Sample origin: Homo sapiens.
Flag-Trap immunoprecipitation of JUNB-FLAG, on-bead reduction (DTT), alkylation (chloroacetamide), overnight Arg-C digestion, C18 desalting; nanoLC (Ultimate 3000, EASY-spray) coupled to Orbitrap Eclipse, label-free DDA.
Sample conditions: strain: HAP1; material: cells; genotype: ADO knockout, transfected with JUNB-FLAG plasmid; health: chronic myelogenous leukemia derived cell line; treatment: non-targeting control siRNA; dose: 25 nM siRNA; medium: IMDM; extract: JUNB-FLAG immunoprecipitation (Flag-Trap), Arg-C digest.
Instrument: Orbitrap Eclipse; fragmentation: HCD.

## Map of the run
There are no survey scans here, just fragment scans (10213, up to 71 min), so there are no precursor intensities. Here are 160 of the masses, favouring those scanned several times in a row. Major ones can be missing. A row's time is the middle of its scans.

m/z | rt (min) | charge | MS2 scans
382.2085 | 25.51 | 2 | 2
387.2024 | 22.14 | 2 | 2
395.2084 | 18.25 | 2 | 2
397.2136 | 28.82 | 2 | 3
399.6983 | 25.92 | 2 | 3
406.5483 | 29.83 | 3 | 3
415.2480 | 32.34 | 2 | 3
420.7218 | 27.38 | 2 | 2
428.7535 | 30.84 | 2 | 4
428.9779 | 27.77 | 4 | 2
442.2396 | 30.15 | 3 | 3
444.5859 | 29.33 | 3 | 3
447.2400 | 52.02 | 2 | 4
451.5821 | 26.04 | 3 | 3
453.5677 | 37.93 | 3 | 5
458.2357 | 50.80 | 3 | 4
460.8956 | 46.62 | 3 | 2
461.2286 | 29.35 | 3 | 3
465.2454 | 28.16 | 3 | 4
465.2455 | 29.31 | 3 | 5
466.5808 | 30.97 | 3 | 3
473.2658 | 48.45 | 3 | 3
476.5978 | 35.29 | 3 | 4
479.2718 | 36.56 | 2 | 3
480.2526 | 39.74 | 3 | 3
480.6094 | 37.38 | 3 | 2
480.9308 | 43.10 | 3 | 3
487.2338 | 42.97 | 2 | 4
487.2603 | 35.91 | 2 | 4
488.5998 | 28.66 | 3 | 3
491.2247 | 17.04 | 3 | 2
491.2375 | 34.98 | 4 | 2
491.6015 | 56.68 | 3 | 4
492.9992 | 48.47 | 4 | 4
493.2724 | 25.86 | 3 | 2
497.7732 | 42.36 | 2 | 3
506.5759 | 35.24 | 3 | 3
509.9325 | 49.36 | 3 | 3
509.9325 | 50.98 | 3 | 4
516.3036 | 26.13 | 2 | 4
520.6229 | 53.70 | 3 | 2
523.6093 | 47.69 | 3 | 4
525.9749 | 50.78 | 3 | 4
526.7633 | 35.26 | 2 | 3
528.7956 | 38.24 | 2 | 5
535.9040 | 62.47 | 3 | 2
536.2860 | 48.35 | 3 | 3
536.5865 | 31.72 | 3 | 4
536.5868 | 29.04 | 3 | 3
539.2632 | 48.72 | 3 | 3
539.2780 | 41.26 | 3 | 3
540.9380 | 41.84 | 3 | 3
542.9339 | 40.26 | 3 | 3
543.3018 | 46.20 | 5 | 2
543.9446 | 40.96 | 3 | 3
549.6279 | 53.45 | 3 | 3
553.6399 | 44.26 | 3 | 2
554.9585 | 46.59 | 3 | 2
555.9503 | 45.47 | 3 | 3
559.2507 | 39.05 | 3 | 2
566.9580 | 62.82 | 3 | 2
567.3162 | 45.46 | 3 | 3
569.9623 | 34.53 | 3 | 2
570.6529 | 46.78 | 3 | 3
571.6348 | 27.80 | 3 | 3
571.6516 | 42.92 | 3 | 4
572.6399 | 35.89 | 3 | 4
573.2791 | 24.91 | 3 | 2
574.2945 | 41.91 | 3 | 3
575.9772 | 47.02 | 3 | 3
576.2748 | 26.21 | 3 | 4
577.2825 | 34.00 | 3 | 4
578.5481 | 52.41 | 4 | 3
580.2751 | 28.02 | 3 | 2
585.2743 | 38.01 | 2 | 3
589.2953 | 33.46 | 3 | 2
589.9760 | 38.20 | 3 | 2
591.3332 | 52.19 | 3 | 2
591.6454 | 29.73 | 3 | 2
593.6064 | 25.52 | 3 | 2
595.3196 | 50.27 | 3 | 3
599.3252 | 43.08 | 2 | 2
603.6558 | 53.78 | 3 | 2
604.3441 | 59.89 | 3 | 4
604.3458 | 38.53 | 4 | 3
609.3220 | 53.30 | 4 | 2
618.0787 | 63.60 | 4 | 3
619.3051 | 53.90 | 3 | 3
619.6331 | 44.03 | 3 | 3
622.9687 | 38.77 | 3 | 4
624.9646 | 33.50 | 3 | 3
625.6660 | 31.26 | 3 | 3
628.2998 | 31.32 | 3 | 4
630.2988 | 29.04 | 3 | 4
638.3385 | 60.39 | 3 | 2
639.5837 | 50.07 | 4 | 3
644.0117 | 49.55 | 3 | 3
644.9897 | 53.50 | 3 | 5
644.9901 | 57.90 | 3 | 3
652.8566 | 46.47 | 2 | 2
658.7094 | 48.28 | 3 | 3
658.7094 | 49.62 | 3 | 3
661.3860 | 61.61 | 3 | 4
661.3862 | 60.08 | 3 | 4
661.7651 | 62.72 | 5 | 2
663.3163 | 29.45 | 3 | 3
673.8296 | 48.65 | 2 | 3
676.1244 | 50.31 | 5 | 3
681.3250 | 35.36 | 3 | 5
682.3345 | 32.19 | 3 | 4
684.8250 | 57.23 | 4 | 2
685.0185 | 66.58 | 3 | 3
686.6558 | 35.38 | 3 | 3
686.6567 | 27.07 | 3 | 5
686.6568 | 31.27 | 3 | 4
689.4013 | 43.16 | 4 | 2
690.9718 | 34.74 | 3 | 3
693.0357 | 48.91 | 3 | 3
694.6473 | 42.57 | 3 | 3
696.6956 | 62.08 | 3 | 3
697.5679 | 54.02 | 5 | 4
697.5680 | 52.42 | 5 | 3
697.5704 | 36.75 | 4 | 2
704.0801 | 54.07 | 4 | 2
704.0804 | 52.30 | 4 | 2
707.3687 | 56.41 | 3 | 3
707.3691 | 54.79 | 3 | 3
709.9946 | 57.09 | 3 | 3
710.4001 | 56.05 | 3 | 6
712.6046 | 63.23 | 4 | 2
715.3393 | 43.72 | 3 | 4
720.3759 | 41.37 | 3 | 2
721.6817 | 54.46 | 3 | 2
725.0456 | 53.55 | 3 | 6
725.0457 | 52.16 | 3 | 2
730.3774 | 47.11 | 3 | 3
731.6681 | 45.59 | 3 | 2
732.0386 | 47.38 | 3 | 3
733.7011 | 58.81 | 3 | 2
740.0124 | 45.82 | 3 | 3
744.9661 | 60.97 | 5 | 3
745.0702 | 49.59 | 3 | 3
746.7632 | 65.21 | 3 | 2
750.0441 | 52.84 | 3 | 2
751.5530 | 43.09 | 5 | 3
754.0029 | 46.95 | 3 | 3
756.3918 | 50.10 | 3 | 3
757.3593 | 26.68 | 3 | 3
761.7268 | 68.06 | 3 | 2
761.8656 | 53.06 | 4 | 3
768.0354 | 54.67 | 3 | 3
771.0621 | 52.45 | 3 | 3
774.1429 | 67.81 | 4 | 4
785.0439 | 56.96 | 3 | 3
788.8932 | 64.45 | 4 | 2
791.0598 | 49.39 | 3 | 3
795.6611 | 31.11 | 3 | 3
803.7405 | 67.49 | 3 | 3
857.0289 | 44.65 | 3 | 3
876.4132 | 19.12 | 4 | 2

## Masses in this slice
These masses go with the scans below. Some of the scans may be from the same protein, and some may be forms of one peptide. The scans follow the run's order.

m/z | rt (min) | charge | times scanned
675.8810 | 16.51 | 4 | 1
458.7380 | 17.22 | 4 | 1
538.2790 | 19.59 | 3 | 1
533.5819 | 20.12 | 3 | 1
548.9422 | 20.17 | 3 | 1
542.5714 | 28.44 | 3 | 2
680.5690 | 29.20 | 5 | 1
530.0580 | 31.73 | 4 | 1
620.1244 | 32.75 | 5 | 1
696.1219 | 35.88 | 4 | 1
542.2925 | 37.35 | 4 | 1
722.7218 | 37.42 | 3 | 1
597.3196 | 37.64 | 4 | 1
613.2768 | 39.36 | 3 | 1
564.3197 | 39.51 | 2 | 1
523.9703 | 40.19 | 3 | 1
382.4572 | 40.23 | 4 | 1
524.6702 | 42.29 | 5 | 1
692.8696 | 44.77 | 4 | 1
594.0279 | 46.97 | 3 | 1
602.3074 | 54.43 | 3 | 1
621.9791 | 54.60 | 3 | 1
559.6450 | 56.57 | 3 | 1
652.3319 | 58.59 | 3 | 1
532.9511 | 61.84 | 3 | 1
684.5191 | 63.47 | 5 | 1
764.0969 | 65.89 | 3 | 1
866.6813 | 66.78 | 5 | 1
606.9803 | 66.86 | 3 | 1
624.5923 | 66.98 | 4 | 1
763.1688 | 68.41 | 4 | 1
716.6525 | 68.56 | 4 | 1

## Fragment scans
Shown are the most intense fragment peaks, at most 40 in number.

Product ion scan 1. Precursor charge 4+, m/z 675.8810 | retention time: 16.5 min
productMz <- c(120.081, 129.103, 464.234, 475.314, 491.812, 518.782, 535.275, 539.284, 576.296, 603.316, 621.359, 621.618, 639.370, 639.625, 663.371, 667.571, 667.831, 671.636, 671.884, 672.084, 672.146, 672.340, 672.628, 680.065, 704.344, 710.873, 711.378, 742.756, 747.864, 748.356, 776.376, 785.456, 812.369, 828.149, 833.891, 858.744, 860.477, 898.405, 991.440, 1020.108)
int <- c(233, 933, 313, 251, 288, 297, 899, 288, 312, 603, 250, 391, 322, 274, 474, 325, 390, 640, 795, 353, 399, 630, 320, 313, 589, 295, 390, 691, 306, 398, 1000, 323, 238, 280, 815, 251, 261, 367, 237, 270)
Interpretation: unassigned

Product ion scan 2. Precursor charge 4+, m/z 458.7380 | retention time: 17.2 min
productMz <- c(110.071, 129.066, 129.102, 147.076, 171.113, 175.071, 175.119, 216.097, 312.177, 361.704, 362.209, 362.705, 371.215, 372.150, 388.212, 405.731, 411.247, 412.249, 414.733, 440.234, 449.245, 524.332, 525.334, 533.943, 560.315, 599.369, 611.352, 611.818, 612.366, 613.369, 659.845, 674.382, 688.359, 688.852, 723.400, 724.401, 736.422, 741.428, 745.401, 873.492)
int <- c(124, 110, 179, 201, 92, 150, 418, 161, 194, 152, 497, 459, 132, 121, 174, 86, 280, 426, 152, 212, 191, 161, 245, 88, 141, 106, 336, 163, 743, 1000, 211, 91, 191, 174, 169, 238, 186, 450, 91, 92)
Interpretation: AGSQLGPGYQHHAQPKR - confident
From: Kinesin-like protein KIF23 (KIF23, Q02241)
Fragment ions: 110.071 is Imm-H; 129.066 is b2; 175.119 is y1; 216.097 is b3; 440.234 is y11+++; 599.369 is y5; 659.845 is y11++; 688.359 is y12++; 736.422 is y6; 873.492 is y7

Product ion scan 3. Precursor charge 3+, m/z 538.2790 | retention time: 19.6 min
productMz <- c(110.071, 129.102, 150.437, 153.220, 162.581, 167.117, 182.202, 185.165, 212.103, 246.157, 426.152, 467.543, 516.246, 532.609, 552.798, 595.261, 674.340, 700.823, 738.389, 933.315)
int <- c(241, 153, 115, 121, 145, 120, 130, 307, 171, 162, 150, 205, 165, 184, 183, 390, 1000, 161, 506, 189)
Interpretation: HKNEMLRVETEAR - probable
From: ATPase family AAA domain-containing protein 3B (ATAD3B, Q5T9A4)
Fragment ions: 110.071 is Imm-H; 246.157 is y2; 532.609 is precursor-NH3+++; 552.798 is y9++; 674.340 is y11++; 738.389 is y12++

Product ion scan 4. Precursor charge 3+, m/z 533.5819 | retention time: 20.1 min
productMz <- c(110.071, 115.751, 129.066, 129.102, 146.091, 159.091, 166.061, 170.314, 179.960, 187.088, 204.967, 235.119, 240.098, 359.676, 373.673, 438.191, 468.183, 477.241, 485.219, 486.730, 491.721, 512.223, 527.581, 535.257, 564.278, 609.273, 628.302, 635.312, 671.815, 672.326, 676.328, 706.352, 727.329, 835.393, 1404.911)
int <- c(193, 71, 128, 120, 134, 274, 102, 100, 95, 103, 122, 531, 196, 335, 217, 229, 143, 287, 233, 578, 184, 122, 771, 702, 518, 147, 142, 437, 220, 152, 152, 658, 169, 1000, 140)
Interpretation: QQSWPHEAASSSQR - confident
From: Bone morphogenetic protein 6 (BMP6, P22004)
Fragment ions: 110.071 is Imm-H; 159.091 is Imm-W; 235.119 is int. PH; 240.098 is b2-NH3; 373.673 is b6-H2O++; 438.191 is b7-H2O++; 477.241 is y4; 486.730 is y9++; 512.223 is b4-H2O; 527.581 is precursor-H2O+++; 535.257 is y10++; 564.278 is y5; 609.273 is b5-H2O; 628.302 is y11++; 635.312 is y6; 671.815 is y12++; 706.352 is y7; 727.329 is y13-NH3++; 835.393 is y8

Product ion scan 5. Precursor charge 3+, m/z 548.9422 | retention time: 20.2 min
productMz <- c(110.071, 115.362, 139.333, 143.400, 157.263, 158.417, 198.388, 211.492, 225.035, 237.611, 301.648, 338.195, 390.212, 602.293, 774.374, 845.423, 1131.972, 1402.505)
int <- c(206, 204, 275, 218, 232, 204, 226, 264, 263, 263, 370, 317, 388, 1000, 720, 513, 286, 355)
Interpretation: QGKINQMATAPDSQR - probable
From: Structural maintenance of chromosomes protein 3 (SMC3, Q9UQE7)
Fragment ions: 301.648 is y5++; 390.212 is y3; 602.293 is y5; 774.374 is y7; 845.423 is y8

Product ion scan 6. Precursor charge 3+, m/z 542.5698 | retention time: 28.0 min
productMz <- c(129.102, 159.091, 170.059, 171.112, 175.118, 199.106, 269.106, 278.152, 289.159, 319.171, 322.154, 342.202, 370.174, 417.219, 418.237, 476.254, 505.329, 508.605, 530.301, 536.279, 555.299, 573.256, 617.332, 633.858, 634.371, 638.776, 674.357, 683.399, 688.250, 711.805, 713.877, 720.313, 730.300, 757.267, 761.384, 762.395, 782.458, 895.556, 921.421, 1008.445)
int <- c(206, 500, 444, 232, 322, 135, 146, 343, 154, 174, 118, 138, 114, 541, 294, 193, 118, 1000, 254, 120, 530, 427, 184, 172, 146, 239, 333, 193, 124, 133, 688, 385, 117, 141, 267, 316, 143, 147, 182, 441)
Interpretation: WYMHSC[Carbamidomethyl]SGSLQNR - confident
From: Breast cancer type 1 susceptibility protein (BRCA1, P38398)
Fragment ions: 159.091 is Imm-W; 175.118 is y1; 269.106 is int. MH; 289.159 is y2; 322.154 is a2; 417.219 is y3; 530.301 is y4; 573.256 is y10++; 617.332 is y5; 638.776 is y11++; 674.357 is y6; 720.313 is y12++; 761.384 is y7; 921.421 is y8; 1008.445 is y9

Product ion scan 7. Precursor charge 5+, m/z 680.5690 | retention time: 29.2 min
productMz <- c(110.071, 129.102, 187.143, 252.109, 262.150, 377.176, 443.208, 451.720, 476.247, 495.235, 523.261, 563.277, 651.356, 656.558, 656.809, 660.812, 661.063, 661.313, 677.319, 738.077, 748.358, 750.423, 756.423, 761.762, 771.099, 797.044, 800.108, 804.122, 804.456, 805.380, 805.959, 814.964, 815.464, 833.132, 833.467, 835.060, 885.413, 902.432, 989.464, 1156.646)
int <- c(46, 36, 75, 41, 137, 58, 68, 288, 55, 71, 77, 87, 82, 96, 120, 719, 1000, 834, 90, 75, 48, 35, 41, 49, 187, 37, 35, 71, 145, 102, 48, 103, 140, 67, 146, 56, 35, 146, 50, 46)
Interpretation: not identified

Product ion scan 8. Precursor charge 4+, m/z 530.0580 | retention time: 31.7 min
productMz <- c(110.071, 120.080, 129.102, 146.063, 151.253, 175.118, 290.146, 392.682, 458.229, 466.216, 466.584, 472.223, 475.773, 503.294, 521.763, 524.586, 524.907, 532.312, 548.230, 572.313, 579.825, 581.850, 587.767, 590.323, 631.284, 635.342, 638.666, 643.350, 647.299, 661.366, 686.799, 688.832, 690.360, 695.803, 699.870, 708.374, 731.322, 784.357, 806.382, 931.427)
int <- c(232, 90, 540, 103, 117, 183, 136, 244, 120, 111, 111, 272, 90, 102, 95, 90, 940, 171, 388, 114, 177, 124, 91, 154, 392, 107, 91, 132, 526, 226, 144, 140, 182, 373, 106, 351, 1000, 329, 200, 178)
Interpretation: GKIIKPLQYQSTVASGTVAR - possible
From: Nucleolar GTP-binding protein 2 (GNL2, Q13823), if the peptide is right
Fragment ions: 175.118 is y1; 503.294 is y5; 572.313 is y6-H2O; 590.323 is y6; 643.350 is y7-H2O; 661.366 is y7
Probable co-eluting peptide: KAESGWFHVEEDR (3+, m/z 530.58): 290.146 is y2; 548.230 is y4; 647.299 is y5; 784.357 is y6; 806.382 is b7; 931.427 is y7

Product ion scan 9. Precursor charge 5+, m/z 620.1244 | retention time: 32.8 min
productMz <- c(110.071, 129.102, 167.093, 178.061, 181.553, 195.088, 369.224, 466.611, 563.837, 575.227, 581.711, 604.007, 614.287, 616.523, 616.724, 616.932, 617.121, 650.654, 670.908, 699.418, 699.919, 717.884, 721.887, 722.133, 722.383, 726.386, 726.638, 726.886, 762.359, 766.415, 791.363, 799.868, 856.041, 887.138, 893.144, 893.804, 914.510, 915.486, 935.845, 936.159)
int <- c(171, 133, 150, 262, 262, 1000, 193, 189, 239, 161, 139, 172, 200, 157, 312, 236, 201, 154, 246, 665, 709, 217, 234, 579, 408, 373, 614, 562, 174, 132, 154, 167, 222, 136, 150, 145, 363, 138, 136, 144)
Interpretation: GHPQADENLGHLGGASGTGTLLRPKSQELR - possible
From: NHS-like protein 1 (NHSL1, Q5SYE7), if the peptide is right
Fragment ions: 110.071 is Imm-H; 167.093 is a2; 195.088 is b2; 466.611 is y12+++; 563.837 is y9++; 616.523 is precursor-H2O^5; 616.724 is precursor-NH3^5; 670.908 is y11++; 699.418 is y12++; 699.919 is y12++ iso1; 762.359 is b16-H2O++; 791.363 is b17-NH3++; 799.868 is b17++; 893.144 is y26+++; 914.510 is y18++

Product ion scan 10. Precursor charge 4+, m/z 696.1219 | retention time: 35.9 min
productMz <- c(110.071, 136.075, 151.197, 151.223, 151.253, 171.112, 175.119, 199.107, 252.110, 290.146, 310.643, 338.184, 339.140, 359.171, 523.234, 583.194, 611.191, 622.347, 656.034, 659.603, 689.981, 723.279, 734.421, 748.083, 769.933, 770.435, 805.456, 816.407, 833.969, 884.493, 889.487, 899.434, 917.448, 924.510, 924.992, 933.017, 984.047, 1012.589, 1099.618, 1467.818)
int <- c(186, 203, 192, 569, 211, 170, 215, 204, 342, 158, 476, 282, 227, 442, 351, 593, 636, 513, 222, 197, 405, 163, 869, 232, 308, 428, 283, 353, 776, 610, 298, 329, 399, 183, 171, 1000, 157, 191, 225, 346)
Interpretation: NHSPSPPVTPTGAAPSLASPKQVGSIQR - confident
From: NHS-like protein 1 (NHSL1, Q5SYE7)
Fragment ions: 110.071 is Imm-H; 171.112 is int. TP-CO; 175.119 is y1; 199.107 is int. TP; 252.110 is b2; 310.643 is b6++; 339.140 is b3; 359.171 is b7++; 523.234 is b5; 622.347 is y19+++; 656.034 is y20+++; 734.421 is y14++; 769.933 is y15++; 770.435 is y15++ iso1; 805.456 is y16++; 816.407 is b8; 833.969 is y17++; 884.493 is y18++; 899.434 is b9-H2O; 917.448 is b9; 924.510 is y19-NH3++; 933.017 is y19++; 1012.589 is y9; 1099.618 is y10; 1467.818 is y14

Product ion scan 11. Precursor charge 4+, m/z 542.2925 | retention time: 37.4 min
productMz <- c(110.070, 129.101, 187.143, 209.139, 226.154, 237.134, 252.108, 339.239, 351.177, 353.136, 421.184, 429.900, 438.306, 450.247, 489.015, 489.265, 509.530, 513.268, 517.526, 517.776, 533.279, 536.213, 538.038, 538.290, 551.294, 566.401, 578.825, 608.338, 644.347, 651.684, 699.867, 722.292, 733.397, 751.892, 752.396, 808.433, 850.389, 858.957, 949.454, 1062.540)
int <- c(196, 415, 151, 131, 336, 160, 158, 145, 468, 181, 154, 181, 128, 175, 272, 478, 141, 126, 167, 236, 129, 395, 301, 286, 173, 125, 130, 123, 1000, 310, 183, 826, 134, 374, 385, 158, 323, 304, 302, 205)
Interpretation: VNHVTLSQPKIVKWDRDM - confident
From: Beta-2-microglobulin (B2M, P61769)
Fragment ions: 110.070 is Imm-H; 209.139 is int. HV-CO; 226.154 is int. PK; 237.134 is int. HV; 252.108 is int. NH; 339.239 is int. PKI; 351.177 is b3; 353.136 is y5-NH3++; 421.184 is y3; 429.900 is y10+++; 438.306 is int. PKIV; 450.247 is b4; 489.015 is y16++++; 489.265 is y16++++ iso1; 517.526 is y17++++; 517.776 is y17++++ iso1; 533.279 is b5-H2O; 536.213 is y4; 538.038 is precursor-NH3++++; 538.290 is precursor-NH3++++ iso1; 551.294 is b5; 566.401 is int. PKIVK; 644.347 is y10++; 651.684 is y16+++; 699.867 is y11-NH3++; 722.292 is y5; 733.397 is b7-H2O; 751.892 is y12++; 752.396 is y12++ iso1; 808.433 is y13++; 850.389 is y6; 858.957 is y14++; 949.454 is y7; 1062.540 is y8

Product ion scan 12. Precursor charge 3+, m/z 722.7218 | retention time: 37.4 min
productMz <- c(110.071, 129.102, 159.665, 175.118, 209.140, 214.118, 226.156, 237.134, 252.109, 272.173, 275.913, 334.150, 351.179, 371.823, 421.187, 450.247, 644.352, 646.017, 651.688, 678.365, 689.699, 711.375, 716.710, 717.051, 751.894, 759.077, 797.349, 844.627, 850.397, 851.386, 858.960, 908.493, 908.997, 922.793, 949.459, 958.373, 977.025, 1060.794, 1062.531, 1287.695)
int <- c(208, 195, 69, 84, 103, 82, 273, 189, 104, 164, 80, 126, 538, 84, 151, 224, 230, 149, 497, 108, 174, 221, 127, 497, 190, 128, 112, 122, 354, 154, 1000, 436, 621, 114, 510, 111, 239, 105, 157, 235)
The same neutral mass as scan 11, in a different charge state and at about the same time. Shared peaks include scan 11's b4, y3, y6, y7, y10++, y12++, y14++ and y16+++.
Interpretation: VNHVTLSQPKIVKWDRDM - confident
From: Beta-2-microglobulin (B2M, P61769)
Fragment ions: 110.071 is Imm-H; 209.140 is int. HV-CO; 214.118 is b2; 226.156 is int. PK; 237.134 is int. HV; 252.109 is int. NH; 334.150 is b3-NH3; 351.179 is b3; 421.187 is y3; 450.247 is b4; 644.352 is y10++; 651.688 is y16+++; 689.699 is y17+++; 717.051 is precursor-NH3+++; 751.894 is y12++; 850.397 is y6; 858.960 is y14++; 908.493 is y15++; 908.997 is y15++ iso1; 949.459 is y7; 977.025 is y16++; 1287.695 is y10

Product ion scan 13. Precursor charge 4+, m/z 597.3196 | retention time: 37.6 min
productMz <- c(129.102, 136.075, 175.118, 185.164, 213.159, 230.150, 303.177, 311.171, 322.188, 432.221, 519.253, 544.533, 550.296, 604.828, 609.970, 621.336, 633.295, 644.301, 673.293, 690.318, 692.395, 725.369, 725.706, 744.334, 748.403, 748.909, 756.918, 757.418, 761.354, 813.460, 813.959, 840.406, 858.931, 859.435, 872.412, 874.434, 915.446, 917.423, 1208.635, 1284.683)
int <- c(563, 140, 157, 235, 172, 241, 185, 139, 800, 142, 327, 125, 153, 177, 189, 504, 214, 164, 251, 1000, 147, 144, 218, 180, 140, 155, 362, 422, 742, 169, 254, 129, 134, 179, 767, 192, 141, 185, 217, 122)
Interpretation: TKLELKAKDLQDELAGNSEQR - confident
From: Structural maintenance of chromosomes protein 3 (SMC3, Q9UQE7)
Fragment ions: 175.118 is y1; 230.150 is b2; 303.177 is y2; 432.221 is y3; 519.253 is y4; 633.295 is y5; 673.293 is y6-NH3; 690.318 is y6; 692.395 is b12++; 744.334 is y7-NH3; 748.403 is b13-NH3++; 748.909 is b13-NH3++ iso1; 756.918 is b13++; 757.418 is b13++ iso1; 761.354 is y7; 813.460 is b14++; 813.959 is b14++ iso1; 874.434 is y8

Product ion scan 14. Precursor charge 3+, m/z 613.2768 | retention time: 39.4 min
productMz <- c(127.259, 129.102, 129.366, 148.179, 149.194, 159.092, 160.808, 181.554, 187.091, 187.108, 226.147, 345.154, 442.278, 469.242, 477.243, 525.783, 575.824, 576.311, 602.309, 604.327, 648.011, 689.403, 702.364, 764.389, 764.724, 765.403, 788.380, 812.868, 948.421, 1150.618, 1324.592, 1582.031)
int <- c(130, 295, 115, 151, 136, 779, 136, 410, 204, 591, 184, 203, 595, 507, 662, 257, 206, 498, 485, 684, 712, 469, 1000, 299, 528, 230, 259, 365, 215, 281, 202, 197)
Interpretation: DVTAKGSC[Carbamidomethyl]AC[Carbamidomethyl]WC[Carbamidomethyl]PLGR - probable
From: Protein unc-13 homolog B (UNC13B, O14795)
Fragment ions: 159.092 is Imm-W; 187.108 is a2; 442.278 is y4; 602.309 is y5; 788.380 is y6; 948.421 is y7

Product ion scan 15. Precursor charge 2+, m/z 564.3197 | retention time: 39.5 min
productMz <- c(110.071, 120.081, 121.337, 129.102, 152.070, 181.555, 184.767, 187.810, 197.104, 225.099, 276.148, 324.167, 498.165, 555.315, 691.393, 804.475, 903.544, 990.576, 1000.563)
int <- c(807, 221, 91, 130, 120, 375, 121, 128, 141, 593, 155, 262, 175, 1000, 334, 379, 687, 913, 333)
Interpretation: HSVINVFVGR - confident
From: NHS-like protein 1 (NHSL1, Q5SYE7)
Fragment ions: 110.071 is Imm-H; 120.081 is Imm-F; 197.104 is a2; 225.099 is b2; 276.148 is b5++; 324.167 is b3; 555.315 is precursor-H2O++; 691.393 is y6; 804.475 is y7; 903.544 is y8; 990.576 is y9

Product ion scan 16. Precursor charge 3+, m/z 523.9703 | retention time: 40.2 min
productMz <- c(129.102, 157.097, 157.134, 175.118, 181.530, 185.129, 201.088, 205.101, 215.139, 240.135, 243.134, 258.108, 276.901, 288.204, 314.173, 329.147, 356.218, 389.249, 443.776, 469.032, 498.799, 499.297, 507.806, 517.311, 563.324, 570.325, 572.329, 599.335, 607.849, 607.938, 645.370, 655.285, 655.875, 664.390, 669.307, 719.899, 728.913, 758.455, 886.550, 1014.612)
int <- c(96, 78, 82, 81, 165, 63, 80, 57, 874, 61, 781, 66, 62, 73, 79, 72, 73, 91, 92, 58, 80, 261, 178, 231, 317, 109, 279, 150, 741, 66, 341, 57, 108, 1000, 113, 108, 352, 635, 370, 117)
Interpretation: LELAEQKLQQTLR - confident
From: Liprin-alpha-1 (PPFIA1, Q13136)
Fragment ions: 157.134 is int. LA-CO; 175.118 is y1; 185.129 is int. LA; 201.088 is int. AE; 215.139 is a2; 243.134 is b2; 258.108 is int. EQ; 288.204 is y2; 314.173 is int. ELA; 329.147 is int. AEQ; 356.218 is b3; 389.249 is y3; 443.776 is y7++; 498.799 is y8-H2O++; 499.297 is y4-H2O; 507.806 is y8++; 517.311 is y4; 563.324 is y9-H2O++; 572.329 is y9++; 599.335 is y10-NH3++; 607.849 is y10++; 645.370 is y5; 655.875 is y11-NH3++; 664.390 is y11++; 719.899 is y12-H2O++; 728.913 is y12++; 758.455 is y6; 886.550 is y7; 1014.612 is y8

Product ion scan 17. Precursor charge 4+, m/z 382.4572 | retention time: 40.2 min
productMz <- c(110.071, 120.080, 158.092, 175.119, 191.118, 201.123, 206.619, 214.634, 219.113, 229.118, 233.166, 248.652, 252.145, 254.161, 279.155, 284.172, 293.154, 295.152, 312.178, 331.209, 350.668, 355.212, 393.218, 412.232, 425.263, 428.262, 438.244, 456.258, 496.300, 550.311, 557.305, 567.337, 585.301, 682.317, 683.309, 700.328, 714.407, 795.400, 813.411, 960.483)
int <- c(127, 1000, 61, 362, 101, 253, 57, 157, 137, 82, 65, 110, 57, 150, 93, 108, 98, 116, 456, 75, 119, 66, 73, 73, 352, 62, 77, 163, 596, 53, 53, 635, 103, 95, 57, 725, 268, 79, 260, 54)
Interpretation: PRTTEDLFAAIHR - confident
From: NHS-like protein 1 (NHSL1, Q5SYE7)
Fragment ions: 110.071 is Imm-H; 120.080 is Imm-F; 158.092 is y1-NH3; 175.119 is y1; 191.118 is int. FA-CO; 201.123 is int. DL-CO; 219.113 is int. FA; 229.118 is int. DL; 248.652 is y4++; 254.161 is b2; 284.172 is y5++; 293.154 is b5++; 295.152 is y2-NH3; 312.178 is y2; 350.668 is b6++; 355.212 is b3; 425.263 is y3; 428.262 is a4; 438.244 is b4-H2O; 456.258 is b4; 496.300 is y4; 550.311 is y5-NH3; 557.305 is a5; 567.337 is y5; 585.301 is b5; 682.317 is b6-H2O; 700.328 is b6; 714.407 is y6; 795.400 is b7-H2O; 813.411 is b7; 960.483 is b8

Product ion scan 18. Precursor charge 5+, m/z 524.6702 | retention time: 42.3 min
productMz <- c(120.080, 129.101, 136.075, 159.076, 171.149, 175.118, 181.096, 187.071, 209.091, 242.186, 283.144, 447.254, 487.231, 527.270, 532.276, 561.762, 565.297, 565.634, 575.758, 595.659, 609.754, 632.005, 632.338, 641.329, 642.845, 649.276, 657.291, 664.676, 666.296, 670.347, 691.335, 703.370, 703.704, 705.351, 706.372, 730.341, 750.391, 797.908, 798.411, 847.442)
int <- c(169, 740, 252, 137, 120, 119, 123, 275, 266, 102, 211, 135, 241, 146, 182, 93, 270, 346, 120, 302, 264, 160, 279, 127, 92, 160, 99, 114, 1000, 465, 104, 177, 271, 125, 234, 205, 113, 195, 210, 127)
Interpretation: EPGEVVDSLVGKQVEYAKEDGSKR - probable
From: Spindlin-1 (SPIN1, Q9Y657)
Fragment ions: 136.075 is Imm-Y; 175.118 is y1; 209.091 is b2-H2O; 527.270 is y9++; 532.276 is y14+++; 565.297 is y15+++; 565.634 is y15+++ iso1; 632.005 is y17+++; 632.338 is y17+++ iso1; 641.329 is y11++; 670.347 is y18+++; 691.335 is y6; 703.370 is y19+++; 703.704 is y19+++ iso1; 705.351 is y12++; 797.908 is y14++; 798.411 is y22+++; 847.442 is y15++

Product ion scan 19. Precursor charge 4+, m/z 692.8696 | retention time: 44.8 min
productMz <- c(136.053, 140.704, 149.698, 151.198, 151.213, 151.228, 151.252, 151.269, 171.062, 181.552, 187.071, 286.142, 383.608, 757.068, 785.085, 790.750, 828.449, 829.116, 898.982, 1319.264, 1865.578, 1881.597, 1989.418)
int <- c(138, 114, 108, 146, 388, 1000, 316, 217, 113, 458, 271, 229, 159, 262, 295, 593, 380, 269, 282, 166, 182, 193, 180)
Interpretation: DAVITSNGTLPDKYKYIQTLRESR - possible
From: Alpha-aminoadipic semialdehyde synthase, mitochondrial (AASS, Q9UDR5), if the peptide is right
Fragment ions: 187.071 is b2; 286.142 is b3; 757.068 is y19+++; 790.750 is y20+++; 828.449 is y21+++; 898.982 is y14++

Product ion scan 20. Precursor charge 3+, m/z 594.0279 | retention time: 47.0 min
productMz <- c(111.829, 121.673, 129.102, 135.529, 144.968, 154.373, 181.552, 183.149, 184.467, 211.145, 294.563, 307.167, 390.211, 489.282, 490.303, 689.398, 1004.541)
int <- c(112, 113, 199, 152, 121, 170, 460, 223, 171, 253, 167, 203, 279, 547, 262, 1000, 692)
Interpretation: KKPLPLVSDLSLVQSR - probable
From: Protein unc-13 homolog B (UNC13B, O14795)
Fragment ions: 129.102 is b2++; 183.149 is int. PL-CO; 211.145 is int. PL; 390.211 is y3; 489.282 is y4; 689.398 is y6; 1004.541 is y9

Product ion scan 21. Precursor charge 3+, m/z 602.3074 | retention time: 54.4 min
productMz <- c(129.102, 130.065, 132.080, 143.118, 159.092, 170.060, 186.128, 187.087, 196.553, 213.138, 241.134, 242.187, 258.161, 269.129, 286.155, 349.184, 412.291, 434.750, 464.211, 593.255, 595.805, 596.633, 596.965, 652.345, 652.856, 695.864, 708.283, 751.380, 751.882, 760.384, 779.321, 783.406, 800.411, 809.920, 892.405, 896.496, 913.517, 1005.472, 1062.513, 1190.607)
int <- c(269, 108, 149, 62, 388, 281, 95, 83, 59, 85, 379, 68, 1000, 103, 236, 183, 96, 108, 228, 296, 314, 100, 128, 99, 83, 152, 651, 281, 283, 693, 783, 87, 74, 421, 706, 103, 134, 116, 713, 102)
Interpretation: WVESLKGILADEDSSR - confident
From: Fatty acid synthase (FASN, P49327)
Fragment ions: 159.092 is Imm-W; 242.187 is int. LK; 258.161 is a2; 286.155 is b2; 349.184 is y3; 412.291 is int. LKGI; 464.211 is y4; 593.255 is y5; 595.805 is y11++; 596.633 is precursor-NH3+++; 596.965 is precursor-NH3+++ iso1; 652.345 is y12++; 695.864 is y13++; 708.283 is y6; 751.380 is y14-H2O++; 751.882 is y14-NH3++; 760.384 is y14++; 779.321 is y7; 783.406 is b7-NH3; 809.920 is y15++; 892.405 is y8; 896.496 is b8-NH3; 913.517 is b8; 1062.513 is y10; 1190.607 is y11

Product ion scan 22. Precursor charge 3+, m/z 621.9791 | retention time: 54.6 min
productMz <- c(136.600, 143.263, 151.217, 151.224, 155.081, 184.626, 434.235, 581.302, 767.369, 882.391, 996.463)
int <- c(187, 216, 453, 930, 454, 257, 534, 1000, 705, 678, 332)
Interpretation: GPLSKLWAEDGEFTSAR - probable
From: PALM2-AKAP2 fusion protein (PALM2AKAP2, Q9Y2D5)
Fragment ions: 155.081 is b2; 434.235 is y4; 581.302 is y5; 767.369 is y7; 882.391 is y8

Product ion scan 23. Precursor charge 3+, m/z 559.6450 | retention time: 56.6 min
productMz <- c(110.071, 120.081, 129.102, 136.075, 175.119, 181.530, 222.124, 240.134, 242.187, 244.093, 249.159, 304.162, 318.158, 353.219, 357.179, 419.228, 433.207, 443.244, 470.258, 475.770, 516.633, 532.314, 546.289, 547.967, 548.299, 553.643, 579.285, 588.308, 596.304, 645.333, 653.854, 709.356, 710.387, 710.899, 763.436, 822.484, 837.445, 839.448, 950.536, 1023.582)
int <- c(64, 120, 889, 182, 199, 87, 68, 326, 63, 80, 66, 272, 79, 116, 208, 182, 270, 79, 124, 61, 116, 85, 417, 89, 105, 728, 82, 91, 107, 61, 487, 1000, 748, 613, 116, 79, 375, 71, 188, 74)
Interpretation: EKINELLKYIEER - confident
From: Structural maintenance of chromosomes protein 3 (SMC3, Q9UQE7)
Fragment ions: 136.075 is Imm-Y; 175.119 is y1; 240.134 is b2-H2O; 242.187 is int. KI; 244.093 is int. NE; 304.162 is y2; 353.219 is b3-H2O; 357.179 is int. INE; 419.228 is y6++; 433.207 is y3; 475.770 is y7++; 516.633 is y12+++; 532.314 is y8++; 546.289 is y4; 553.643 is precursor-H2O+++; 588.308 is y9-NH3++; 596.304 is b5-H2O; 645.333 is y10-NH3++; 653.854 is y10++; 709.356 is y5; 710.387 is y11++; 822.484 is b7-H2O; 837.445 is y6; 950.536 is y7

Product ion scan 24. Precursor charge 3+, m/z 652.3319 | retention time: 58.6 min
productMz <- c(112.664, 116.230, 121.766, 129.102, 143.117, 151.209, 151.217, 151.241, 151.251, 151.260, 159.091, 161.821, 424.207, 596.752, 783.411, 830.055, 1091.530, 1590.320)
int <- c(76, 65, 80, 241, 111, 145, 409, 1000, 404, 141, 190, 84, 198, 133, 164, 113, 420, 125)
Interpretation: DFKVQFVPFHSDLGYR - possible
From: Lysophosphatidylserine lipase ABHD12 (ABHD12, Q8N2K0), if the peptide is right
Fragment ions: 424.207 is y7++; 1091.530 is y9

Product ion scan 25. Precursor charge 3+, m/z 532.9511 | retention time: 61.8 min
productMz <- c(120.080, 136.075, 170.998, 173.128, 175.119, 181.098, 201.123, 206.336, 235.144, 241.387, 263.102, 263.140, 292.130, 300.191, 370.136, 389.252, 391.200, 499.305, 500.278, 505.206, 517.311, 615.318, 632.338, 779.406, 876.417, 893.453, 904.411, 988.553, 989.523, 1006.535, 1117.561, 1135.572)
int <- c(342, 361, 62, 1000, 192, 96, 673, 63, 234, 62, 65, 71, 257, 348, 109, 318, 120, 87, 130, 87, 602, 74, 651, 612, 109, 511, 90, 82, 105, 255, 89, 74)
Interpretation: SLVYQLNFDQTLR - confident
From: Alpha-1,6-mannosyl-glycoprotein 2-beta-N-acetylglucosaminyltransferase (MGAT2, Q10469)
Fragment ions: 120.080 is Imm-F; 136.075 is Imm-Y; 173.128 is a2; 175.119 is y1; 201.123 is b2; 235.144 is int. VY-CO; 263.102 is int. FD; 263.140 is int. VY; 292.130 is int. YQ; 300.191 is b3; 389.252 is y3; 391.200 is int. VYQ; 499.305 is y4-H2O; 505.206 is int. NFDQ; 517.311 is y4; 615.318 is y5-NH3; 632.338 is y5; 779.406 is y6; 876.417 is y7-NH3; 893.453 is y7; 1006.535 is y8; 1117.561 is y9-NH3

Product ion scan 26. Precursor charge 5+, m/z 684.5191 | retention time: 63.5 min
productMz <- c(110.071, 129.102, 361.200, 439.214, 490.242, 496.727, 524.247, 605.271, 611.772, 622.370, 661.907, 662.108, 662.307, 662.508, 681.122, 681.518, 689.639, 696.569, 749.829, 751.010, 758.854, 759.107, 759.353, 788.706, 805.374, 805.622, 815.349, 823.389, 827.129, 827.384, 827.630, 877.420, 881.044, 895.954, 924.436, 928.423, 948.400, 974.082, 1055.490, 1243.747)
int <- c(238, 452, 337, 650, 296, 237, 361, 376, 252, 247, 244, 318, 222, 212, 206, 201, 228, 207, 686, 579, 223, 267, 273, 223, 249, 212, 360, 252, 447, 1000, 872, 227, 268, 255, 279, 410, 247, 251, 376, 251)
Interpretation: ISDAHLADTMIGKAVEHMFETEDGSKDEWR - probable
From: Spindlin-1 (SPIN1, Q9Y657)
Fragment ions: 110.071 is Imm-H; 361.200 is y2; 439.214 is y7++; 490.242 is y3; 496.727 is y8++; 524.247 is b5; 605.271 is y4; 611.772 is y10++; 661.907 is y29^5; 662.108 is y29^5 iso1; 662.307 is y29^5 iso2; 662.508 is y29^5 iso3; 681.122 is precursor-NH3^5; 749.829 is y12++; 751.010 is y19+++; 788.706 is y20+++; 815.349 is y13++; 877.420 is y7; 948.400 is y15++; 1055.490 is b10

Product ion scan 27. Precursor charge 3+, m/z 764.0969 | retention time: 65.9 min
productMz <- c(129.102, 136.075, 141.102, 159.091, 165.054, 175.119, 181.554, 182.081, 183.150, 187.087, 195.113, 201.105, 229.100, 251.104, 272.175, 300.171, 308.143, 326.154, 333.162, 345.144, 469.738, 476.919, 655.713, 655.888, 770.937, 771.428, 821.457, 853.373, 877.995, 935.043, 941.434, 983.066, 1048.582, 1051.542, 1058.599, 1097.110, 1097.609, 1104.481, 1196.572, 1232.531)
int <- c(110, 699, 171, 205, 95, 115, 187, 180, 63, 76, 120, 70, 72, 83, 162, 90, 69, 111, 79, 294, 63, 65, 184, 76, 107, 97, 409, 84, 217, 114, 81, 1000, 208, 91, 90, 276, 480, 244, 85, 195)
Interpretation: PPMPLITTEALQMVQLRPVR - probable
From: NHS-like protein 1 (NHSL1, Q5SYE7)
Fragment ions: 175.119 is y1; 195.113 is b2; 201.105 is int. PM-CO; 229.100 is int. PM; 308.143 is b3-H2O; 326.154 is b3; 655.713 is y17+++; 655.888 is y11++; 770.937 is y13++; 821.457 is y14++; 877.995 is y15++; 983.066 is y17++; 1048.582 is y18++; 1051.542 is b10; 1058.599 is b19++; 1097.110 is y19++; 1097.609 is y19++ iso1

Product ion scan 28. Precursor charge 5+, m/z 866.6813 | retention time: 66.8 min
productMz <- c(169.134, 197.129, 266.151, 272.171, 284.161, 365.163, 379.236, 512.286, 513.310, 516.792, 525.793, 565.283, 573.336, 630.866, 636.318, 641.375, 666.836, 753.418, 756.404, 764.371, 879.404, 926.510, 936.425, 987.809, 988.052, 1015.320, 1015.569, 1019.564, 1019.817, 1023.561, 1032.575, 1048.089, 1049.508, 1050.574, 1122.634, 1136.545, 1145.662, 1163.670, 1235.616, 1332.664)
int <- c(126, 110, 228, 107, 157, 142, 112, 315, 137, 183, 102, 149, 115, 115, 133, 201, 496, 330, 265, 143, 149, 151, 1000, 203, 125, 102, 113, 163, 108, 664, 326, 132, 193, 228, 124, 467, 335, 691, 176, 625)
Interpretation: AALQEELQLC[Carbamidomethyl]KGLVQALQTKVTQQGLKMVVPGLDGAQIPR - possible
From: Fatty acid synthase (FASN, P49327), if the peptide is right
Fragment ions: 272.171 is y2; 512.286 is y10++; 513.310 is y4; 641.375 is y6; 756.404 is y7; 926.510 is y9; 1023.561 is y10; 1122.634 is y11

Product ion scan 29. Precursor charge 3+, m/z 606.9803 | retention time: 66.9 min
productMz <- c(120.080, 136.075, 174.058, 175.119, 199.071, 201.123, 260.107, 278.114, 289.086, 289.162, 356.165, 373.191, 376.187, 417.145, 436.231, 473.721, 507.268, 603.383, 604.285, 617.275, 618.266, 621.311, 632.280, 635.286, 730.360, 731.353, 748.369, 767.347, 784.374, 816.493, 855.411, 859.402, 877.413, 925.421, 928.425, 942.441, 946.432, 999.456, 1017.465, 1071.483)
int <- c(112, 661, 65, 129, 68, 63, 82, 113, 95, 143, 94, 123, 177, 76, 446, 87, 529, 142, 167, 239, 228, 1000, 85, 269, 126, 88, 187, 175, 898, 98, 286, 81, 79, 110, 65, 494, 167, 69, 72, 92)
Interpretation: [Acetyl]-MDAGVTESGLNVTLTIR - probable
From: Poly(rC)-binding protein 1 (PCBP1, Q15365)
Fragment ions: 174.058 is b1; 175.119 is y1; 289.086 is b2; 417.145 is b4; 603.383 is y5; 816.493 is y7
Probable co-eluting peptide: QMLFDLESAYNAFNR (3+, m/z 606.95): 260.107 is b2; 289.162 is y2; 373.191 is b3; 436.231 is y3; 507.268 is y4; 621.311 is y5; 635.286 is b5; 748.369 is b6; 784.374 is y6; 855.411 is y7; 877.413 is b7; 942.441 is y8; 1071.483 is y9

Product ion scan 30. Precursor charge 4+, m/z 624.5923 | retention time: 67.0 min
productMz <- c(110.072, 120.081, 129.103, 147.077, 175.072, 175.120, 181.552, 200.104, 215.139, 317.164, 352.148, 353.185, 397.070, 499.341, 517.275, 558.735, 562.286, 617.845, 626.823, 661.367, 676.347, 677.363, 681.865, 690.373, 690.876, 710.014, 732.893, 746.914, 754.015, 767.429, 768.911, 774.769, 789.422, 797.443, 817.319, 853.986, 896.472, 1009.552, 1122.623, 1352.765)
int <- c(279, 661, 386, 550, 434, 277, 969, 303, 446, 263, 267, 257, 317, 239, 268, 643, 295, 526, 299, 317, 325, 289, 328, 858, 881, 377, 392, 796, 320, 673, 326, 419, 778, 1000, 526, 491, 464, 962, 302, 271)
Interpretation: SSSSKLAQLTLEQILEHLDNLR - confident
From: Integrator complex subunit 3 (INTS3, Q68E01)
Fragment ions: 110.072 is Imm-H; 147.077 is a2; 175.072 is b2; 175.120 is y1; 200.104 is int. AQ; 215.139 is int. LT; 517.275 is y4; 661.367 is b7; 681.865 is y11-NH3++; 690.373 is y11++; 690.876 is y11++ iso1; 746.914 is y12++; 767.429 is y6; 789.422 is b8; 797.443 is y13++; 853.986 is y14++; 896.472 is y7; 1009.552 is y8; 1122.623 is y9

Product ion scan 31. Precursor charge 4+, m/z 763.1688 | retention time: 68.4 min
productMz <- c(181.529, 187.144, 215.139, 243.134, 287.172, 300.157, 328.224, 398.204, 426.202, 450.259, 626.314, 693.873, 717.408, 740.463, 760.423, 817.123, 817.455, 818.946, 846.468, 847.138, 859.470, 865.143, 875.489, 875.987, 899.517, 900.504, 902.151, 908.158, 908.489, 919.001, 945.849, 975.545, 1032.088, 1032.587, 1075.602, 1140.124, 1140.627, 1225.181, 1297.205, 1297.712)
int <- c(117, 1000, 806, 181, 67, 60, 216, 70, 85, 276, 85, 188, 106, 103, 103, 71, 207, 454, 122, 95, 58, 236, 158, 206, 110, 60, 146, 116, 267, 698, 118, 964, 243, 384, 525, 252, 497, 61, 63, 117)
Interpretation: TLLEGSGLESIISIIHSSLAEPRVSVREG - confident
From: Fatty acid synthase (FASN, P49327)
Fragment ions: 187.144 is a2; 215.139 is b2; 243.134 is int. LE; 300.157 is int. LEG; 328.224 is b3; 450.259 is y8++; 693.873 is y13++; 717.408 is y20+++; 760.423 is y21+++; 817.123 is y23+++; 818.946 is y15++; 865.143 is y25+++; 875.489 is y16++; 875.987 is b17++; 899.517 is y8; 908.158 is y26+++; 908.489 is y26+++ iso1; 919.001 is y17++; 945.849 is y27+++; 975.545 is y18++; 1032.088 is y19++; 1032.587 is y19++ iso1; 1075.602 is y20++; 1140.124 is y21++; 1140.627 is y21++ iso1; 1225.181 is y23++; 1297.205 is y25++; 1297.712 is y25++ iso1

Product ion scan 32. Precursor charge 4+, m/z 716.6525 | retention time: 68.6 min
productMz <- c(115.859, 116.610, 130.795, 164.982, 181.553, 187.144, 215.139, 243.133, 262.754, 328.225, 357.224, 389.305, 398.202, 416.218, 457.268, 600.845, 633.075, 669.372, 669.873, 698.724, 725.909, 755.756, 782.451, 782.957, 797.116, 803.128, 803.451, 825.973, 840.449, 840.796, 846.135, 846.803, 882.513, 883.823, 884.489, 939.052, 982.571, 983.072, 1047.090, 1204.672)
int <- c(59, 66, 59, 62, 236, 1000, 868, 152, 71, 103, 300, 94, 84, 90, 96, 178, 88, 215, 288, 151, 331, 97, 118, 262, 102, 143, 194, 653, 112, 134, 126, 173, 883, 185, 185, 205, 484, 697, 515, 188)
Against scan 31, the neutral mass is about 186.07 Da lighter. Recurring here: that scan's b2 and b3. Shifted by that mass, divided by the ion's charge: that scan's y8++ to 357.224 (y6++ here), y13++ to 600.845 (y11++ here), y15++ to 725.909 (y13++ here), y16++ to 782.451 (y14++ here), y17++ to 825.973 (y15++ here).
Interpretation: TLLEGSGLESIISIIHSSLAEPRVSVR - confident
From: Fatty acid synthase (FASN, P49327)
Fragment ions: 187.144 is a2; 215.139 is b2; 243.133 is int. LE; 328.225 is b3; 357.224 is y6++; 457.268 is b4; 600.845 is y11++; 669.372 is y12++; 669.873 is y12++ iso1; 725.909 is y13++; 782.451 is y14++; 803.128 is y23+++; 825.973 is y15++; 846.135 is y24+++; 882.513 is y16++; 883.823 is y25+++; 939.052 is y17++; 982.571 is y18++; 983.072 is y18++ iso1; 1047.090 is y19++

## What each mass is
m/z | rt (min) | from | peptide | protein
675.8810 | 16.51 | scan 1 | not assigned | -
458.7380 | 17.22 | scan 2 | AGSQLGPGYQHHAQPKR | KIF23
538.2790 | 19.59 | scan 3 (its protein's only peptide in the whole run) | HKNEMLRVETEAR | ATAD3B (rests on one peptide)
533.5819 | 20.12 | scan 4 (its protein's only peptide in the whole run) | QQSWPHEAASSSQR | BMP6 (rests on one peptide)
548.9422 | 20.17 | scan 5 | QGKINQMATAPDSQR | SMC3
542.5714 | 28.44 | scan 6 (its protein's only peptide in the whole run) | WYMHSC[Carbamidomethyl]SGSLQNR | BRCA1 (rests on one peptide)
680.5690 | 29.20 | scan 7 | not assigned | -
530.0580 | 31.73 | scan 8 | GKIIKPLQYQSTVASGTVAR (uncertain) | GNL2, if the peptide is right
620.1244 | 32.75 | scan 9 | GHPQADENLGHLGGASGTGTLLRPKSQELR (uncertain) | NHSL1, if the peptide is right
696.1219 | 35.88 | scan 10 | NHSPSPPVTPTGAAPSLASPKQVGSIQR | NHSL1
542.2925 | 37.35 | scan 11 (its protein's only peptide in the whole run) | VNHVTLSQPKIVKWDRDM | B2M (rests on one peptide)
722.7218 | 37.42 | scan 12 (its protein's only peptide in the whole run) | VNHVTLSQPKIVKWDRDM | B2M (rests on one peptide)
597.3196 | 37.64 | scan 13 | TKLELKAKDLQDELAGNSEQR | SMC3
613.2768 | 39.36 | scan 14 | DVTAKGSC[Carbamidomethyl]AC[Carbamidomethyl]WC[Carbamidomethyl]PLGR | UNC13B
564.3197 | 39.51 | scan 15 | HSVINVFVGR | NHSL1
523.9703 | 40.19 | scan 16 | LELAEQKLQQTLR | PPFIA1
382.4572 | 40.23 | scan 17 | PRTTEDLFAAIHR | NHSL1
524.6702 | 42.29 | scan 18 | EPGEVVDSLVGKQVEYAKEDGSKR | SPIN1
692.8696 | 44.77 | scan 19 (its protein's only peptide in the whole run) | DAVITSNGTLPDKYKYIQTLRESR (uncertain) | AASS, if the peptide is right (rests on one peptide)
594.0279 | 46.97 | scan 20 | KKPLPLVSDLSLVQSR | UNC13B
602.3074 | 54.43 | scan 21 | WVESLKGILADEDSSR | FASN
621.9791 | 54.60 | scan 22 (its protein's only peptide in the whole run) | GPLSKLWAEDGEFTSAR | PALM2AKAP2 (rests on one peptide)
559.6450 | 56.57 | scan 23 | EKINELLKYIEER | SMC3
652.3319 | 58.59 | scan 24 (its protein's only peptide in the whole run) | DFKVQFVPFHSDLGYR (uncertain) | ABHD12, if the peptide is right (rests on one peptide)
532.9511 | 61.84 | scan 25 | SLVYQLNFDQTLR | MGAT2
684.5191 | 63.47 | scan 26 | ISDAHLADTMIGKAVEHMFETEDGSKDEWR | SPIN1
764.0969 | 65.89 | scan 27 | PPMPLITTEALQMVQLRPVR | NHSL1
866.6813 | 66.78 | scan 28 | AALQEELQLC[Carbamidomethyl]KGLVQALQTKVTQQGLKMVVPGLDGAQIPR (uncertain) | FASN, if the peptide is right
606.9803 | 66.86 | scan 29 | [Acetyl]-MDAGVTESGLNVTLTIR | PCBP1
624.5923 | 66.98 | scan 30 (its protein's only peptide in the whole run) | SSSSKLAQLTLEQILEHLDNLR | INTS3 (rests on one peptide)
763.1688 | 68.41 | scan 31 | TLLEGSGLESIISIIHSSLAEPRVSVREG | FASN
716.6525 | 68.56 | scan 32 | TLLEGSGLESIISIIHSSLAEPRVSVR | FASN

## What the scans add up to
- Scans 5, 13 and 23: 3 peptides of Structural maintenance of chromosomes protein 3 (SMC3, Q9UQE7). These scans cover residues 141-155, 187-199 and 303-323 of its 1217 residues.
- Scans 10, 15, 17 and 27: 4 peptides of NHS-like protein 1 (NHSL1, Q5SYE7). These scans cover residues 638-647, 1067-1086, 1354-1366 and 1384-1411 of its 1610 residues. Scan 9 may belong here too.
- Scans 14 and 20: 2 peptides of Protein unc-13 homolog B (UNC13B, O14795). These scans cover residues 422-437 and 1535-1550 of its 1591 residues.
- Scans 18 and 26: 2 peptides of Spindlin-1 (SPIN1, Q9Y657). These scans cover residues 123-152 and 205-228 of its 262 residues.
- Scans 21, 31 and 32: 3 peptides of Fatty acid synthase (FASN, P49327). These scans cover residues 1424-1439 and 2483-2511 of its 2511 residues. Scan 28 may belong here too.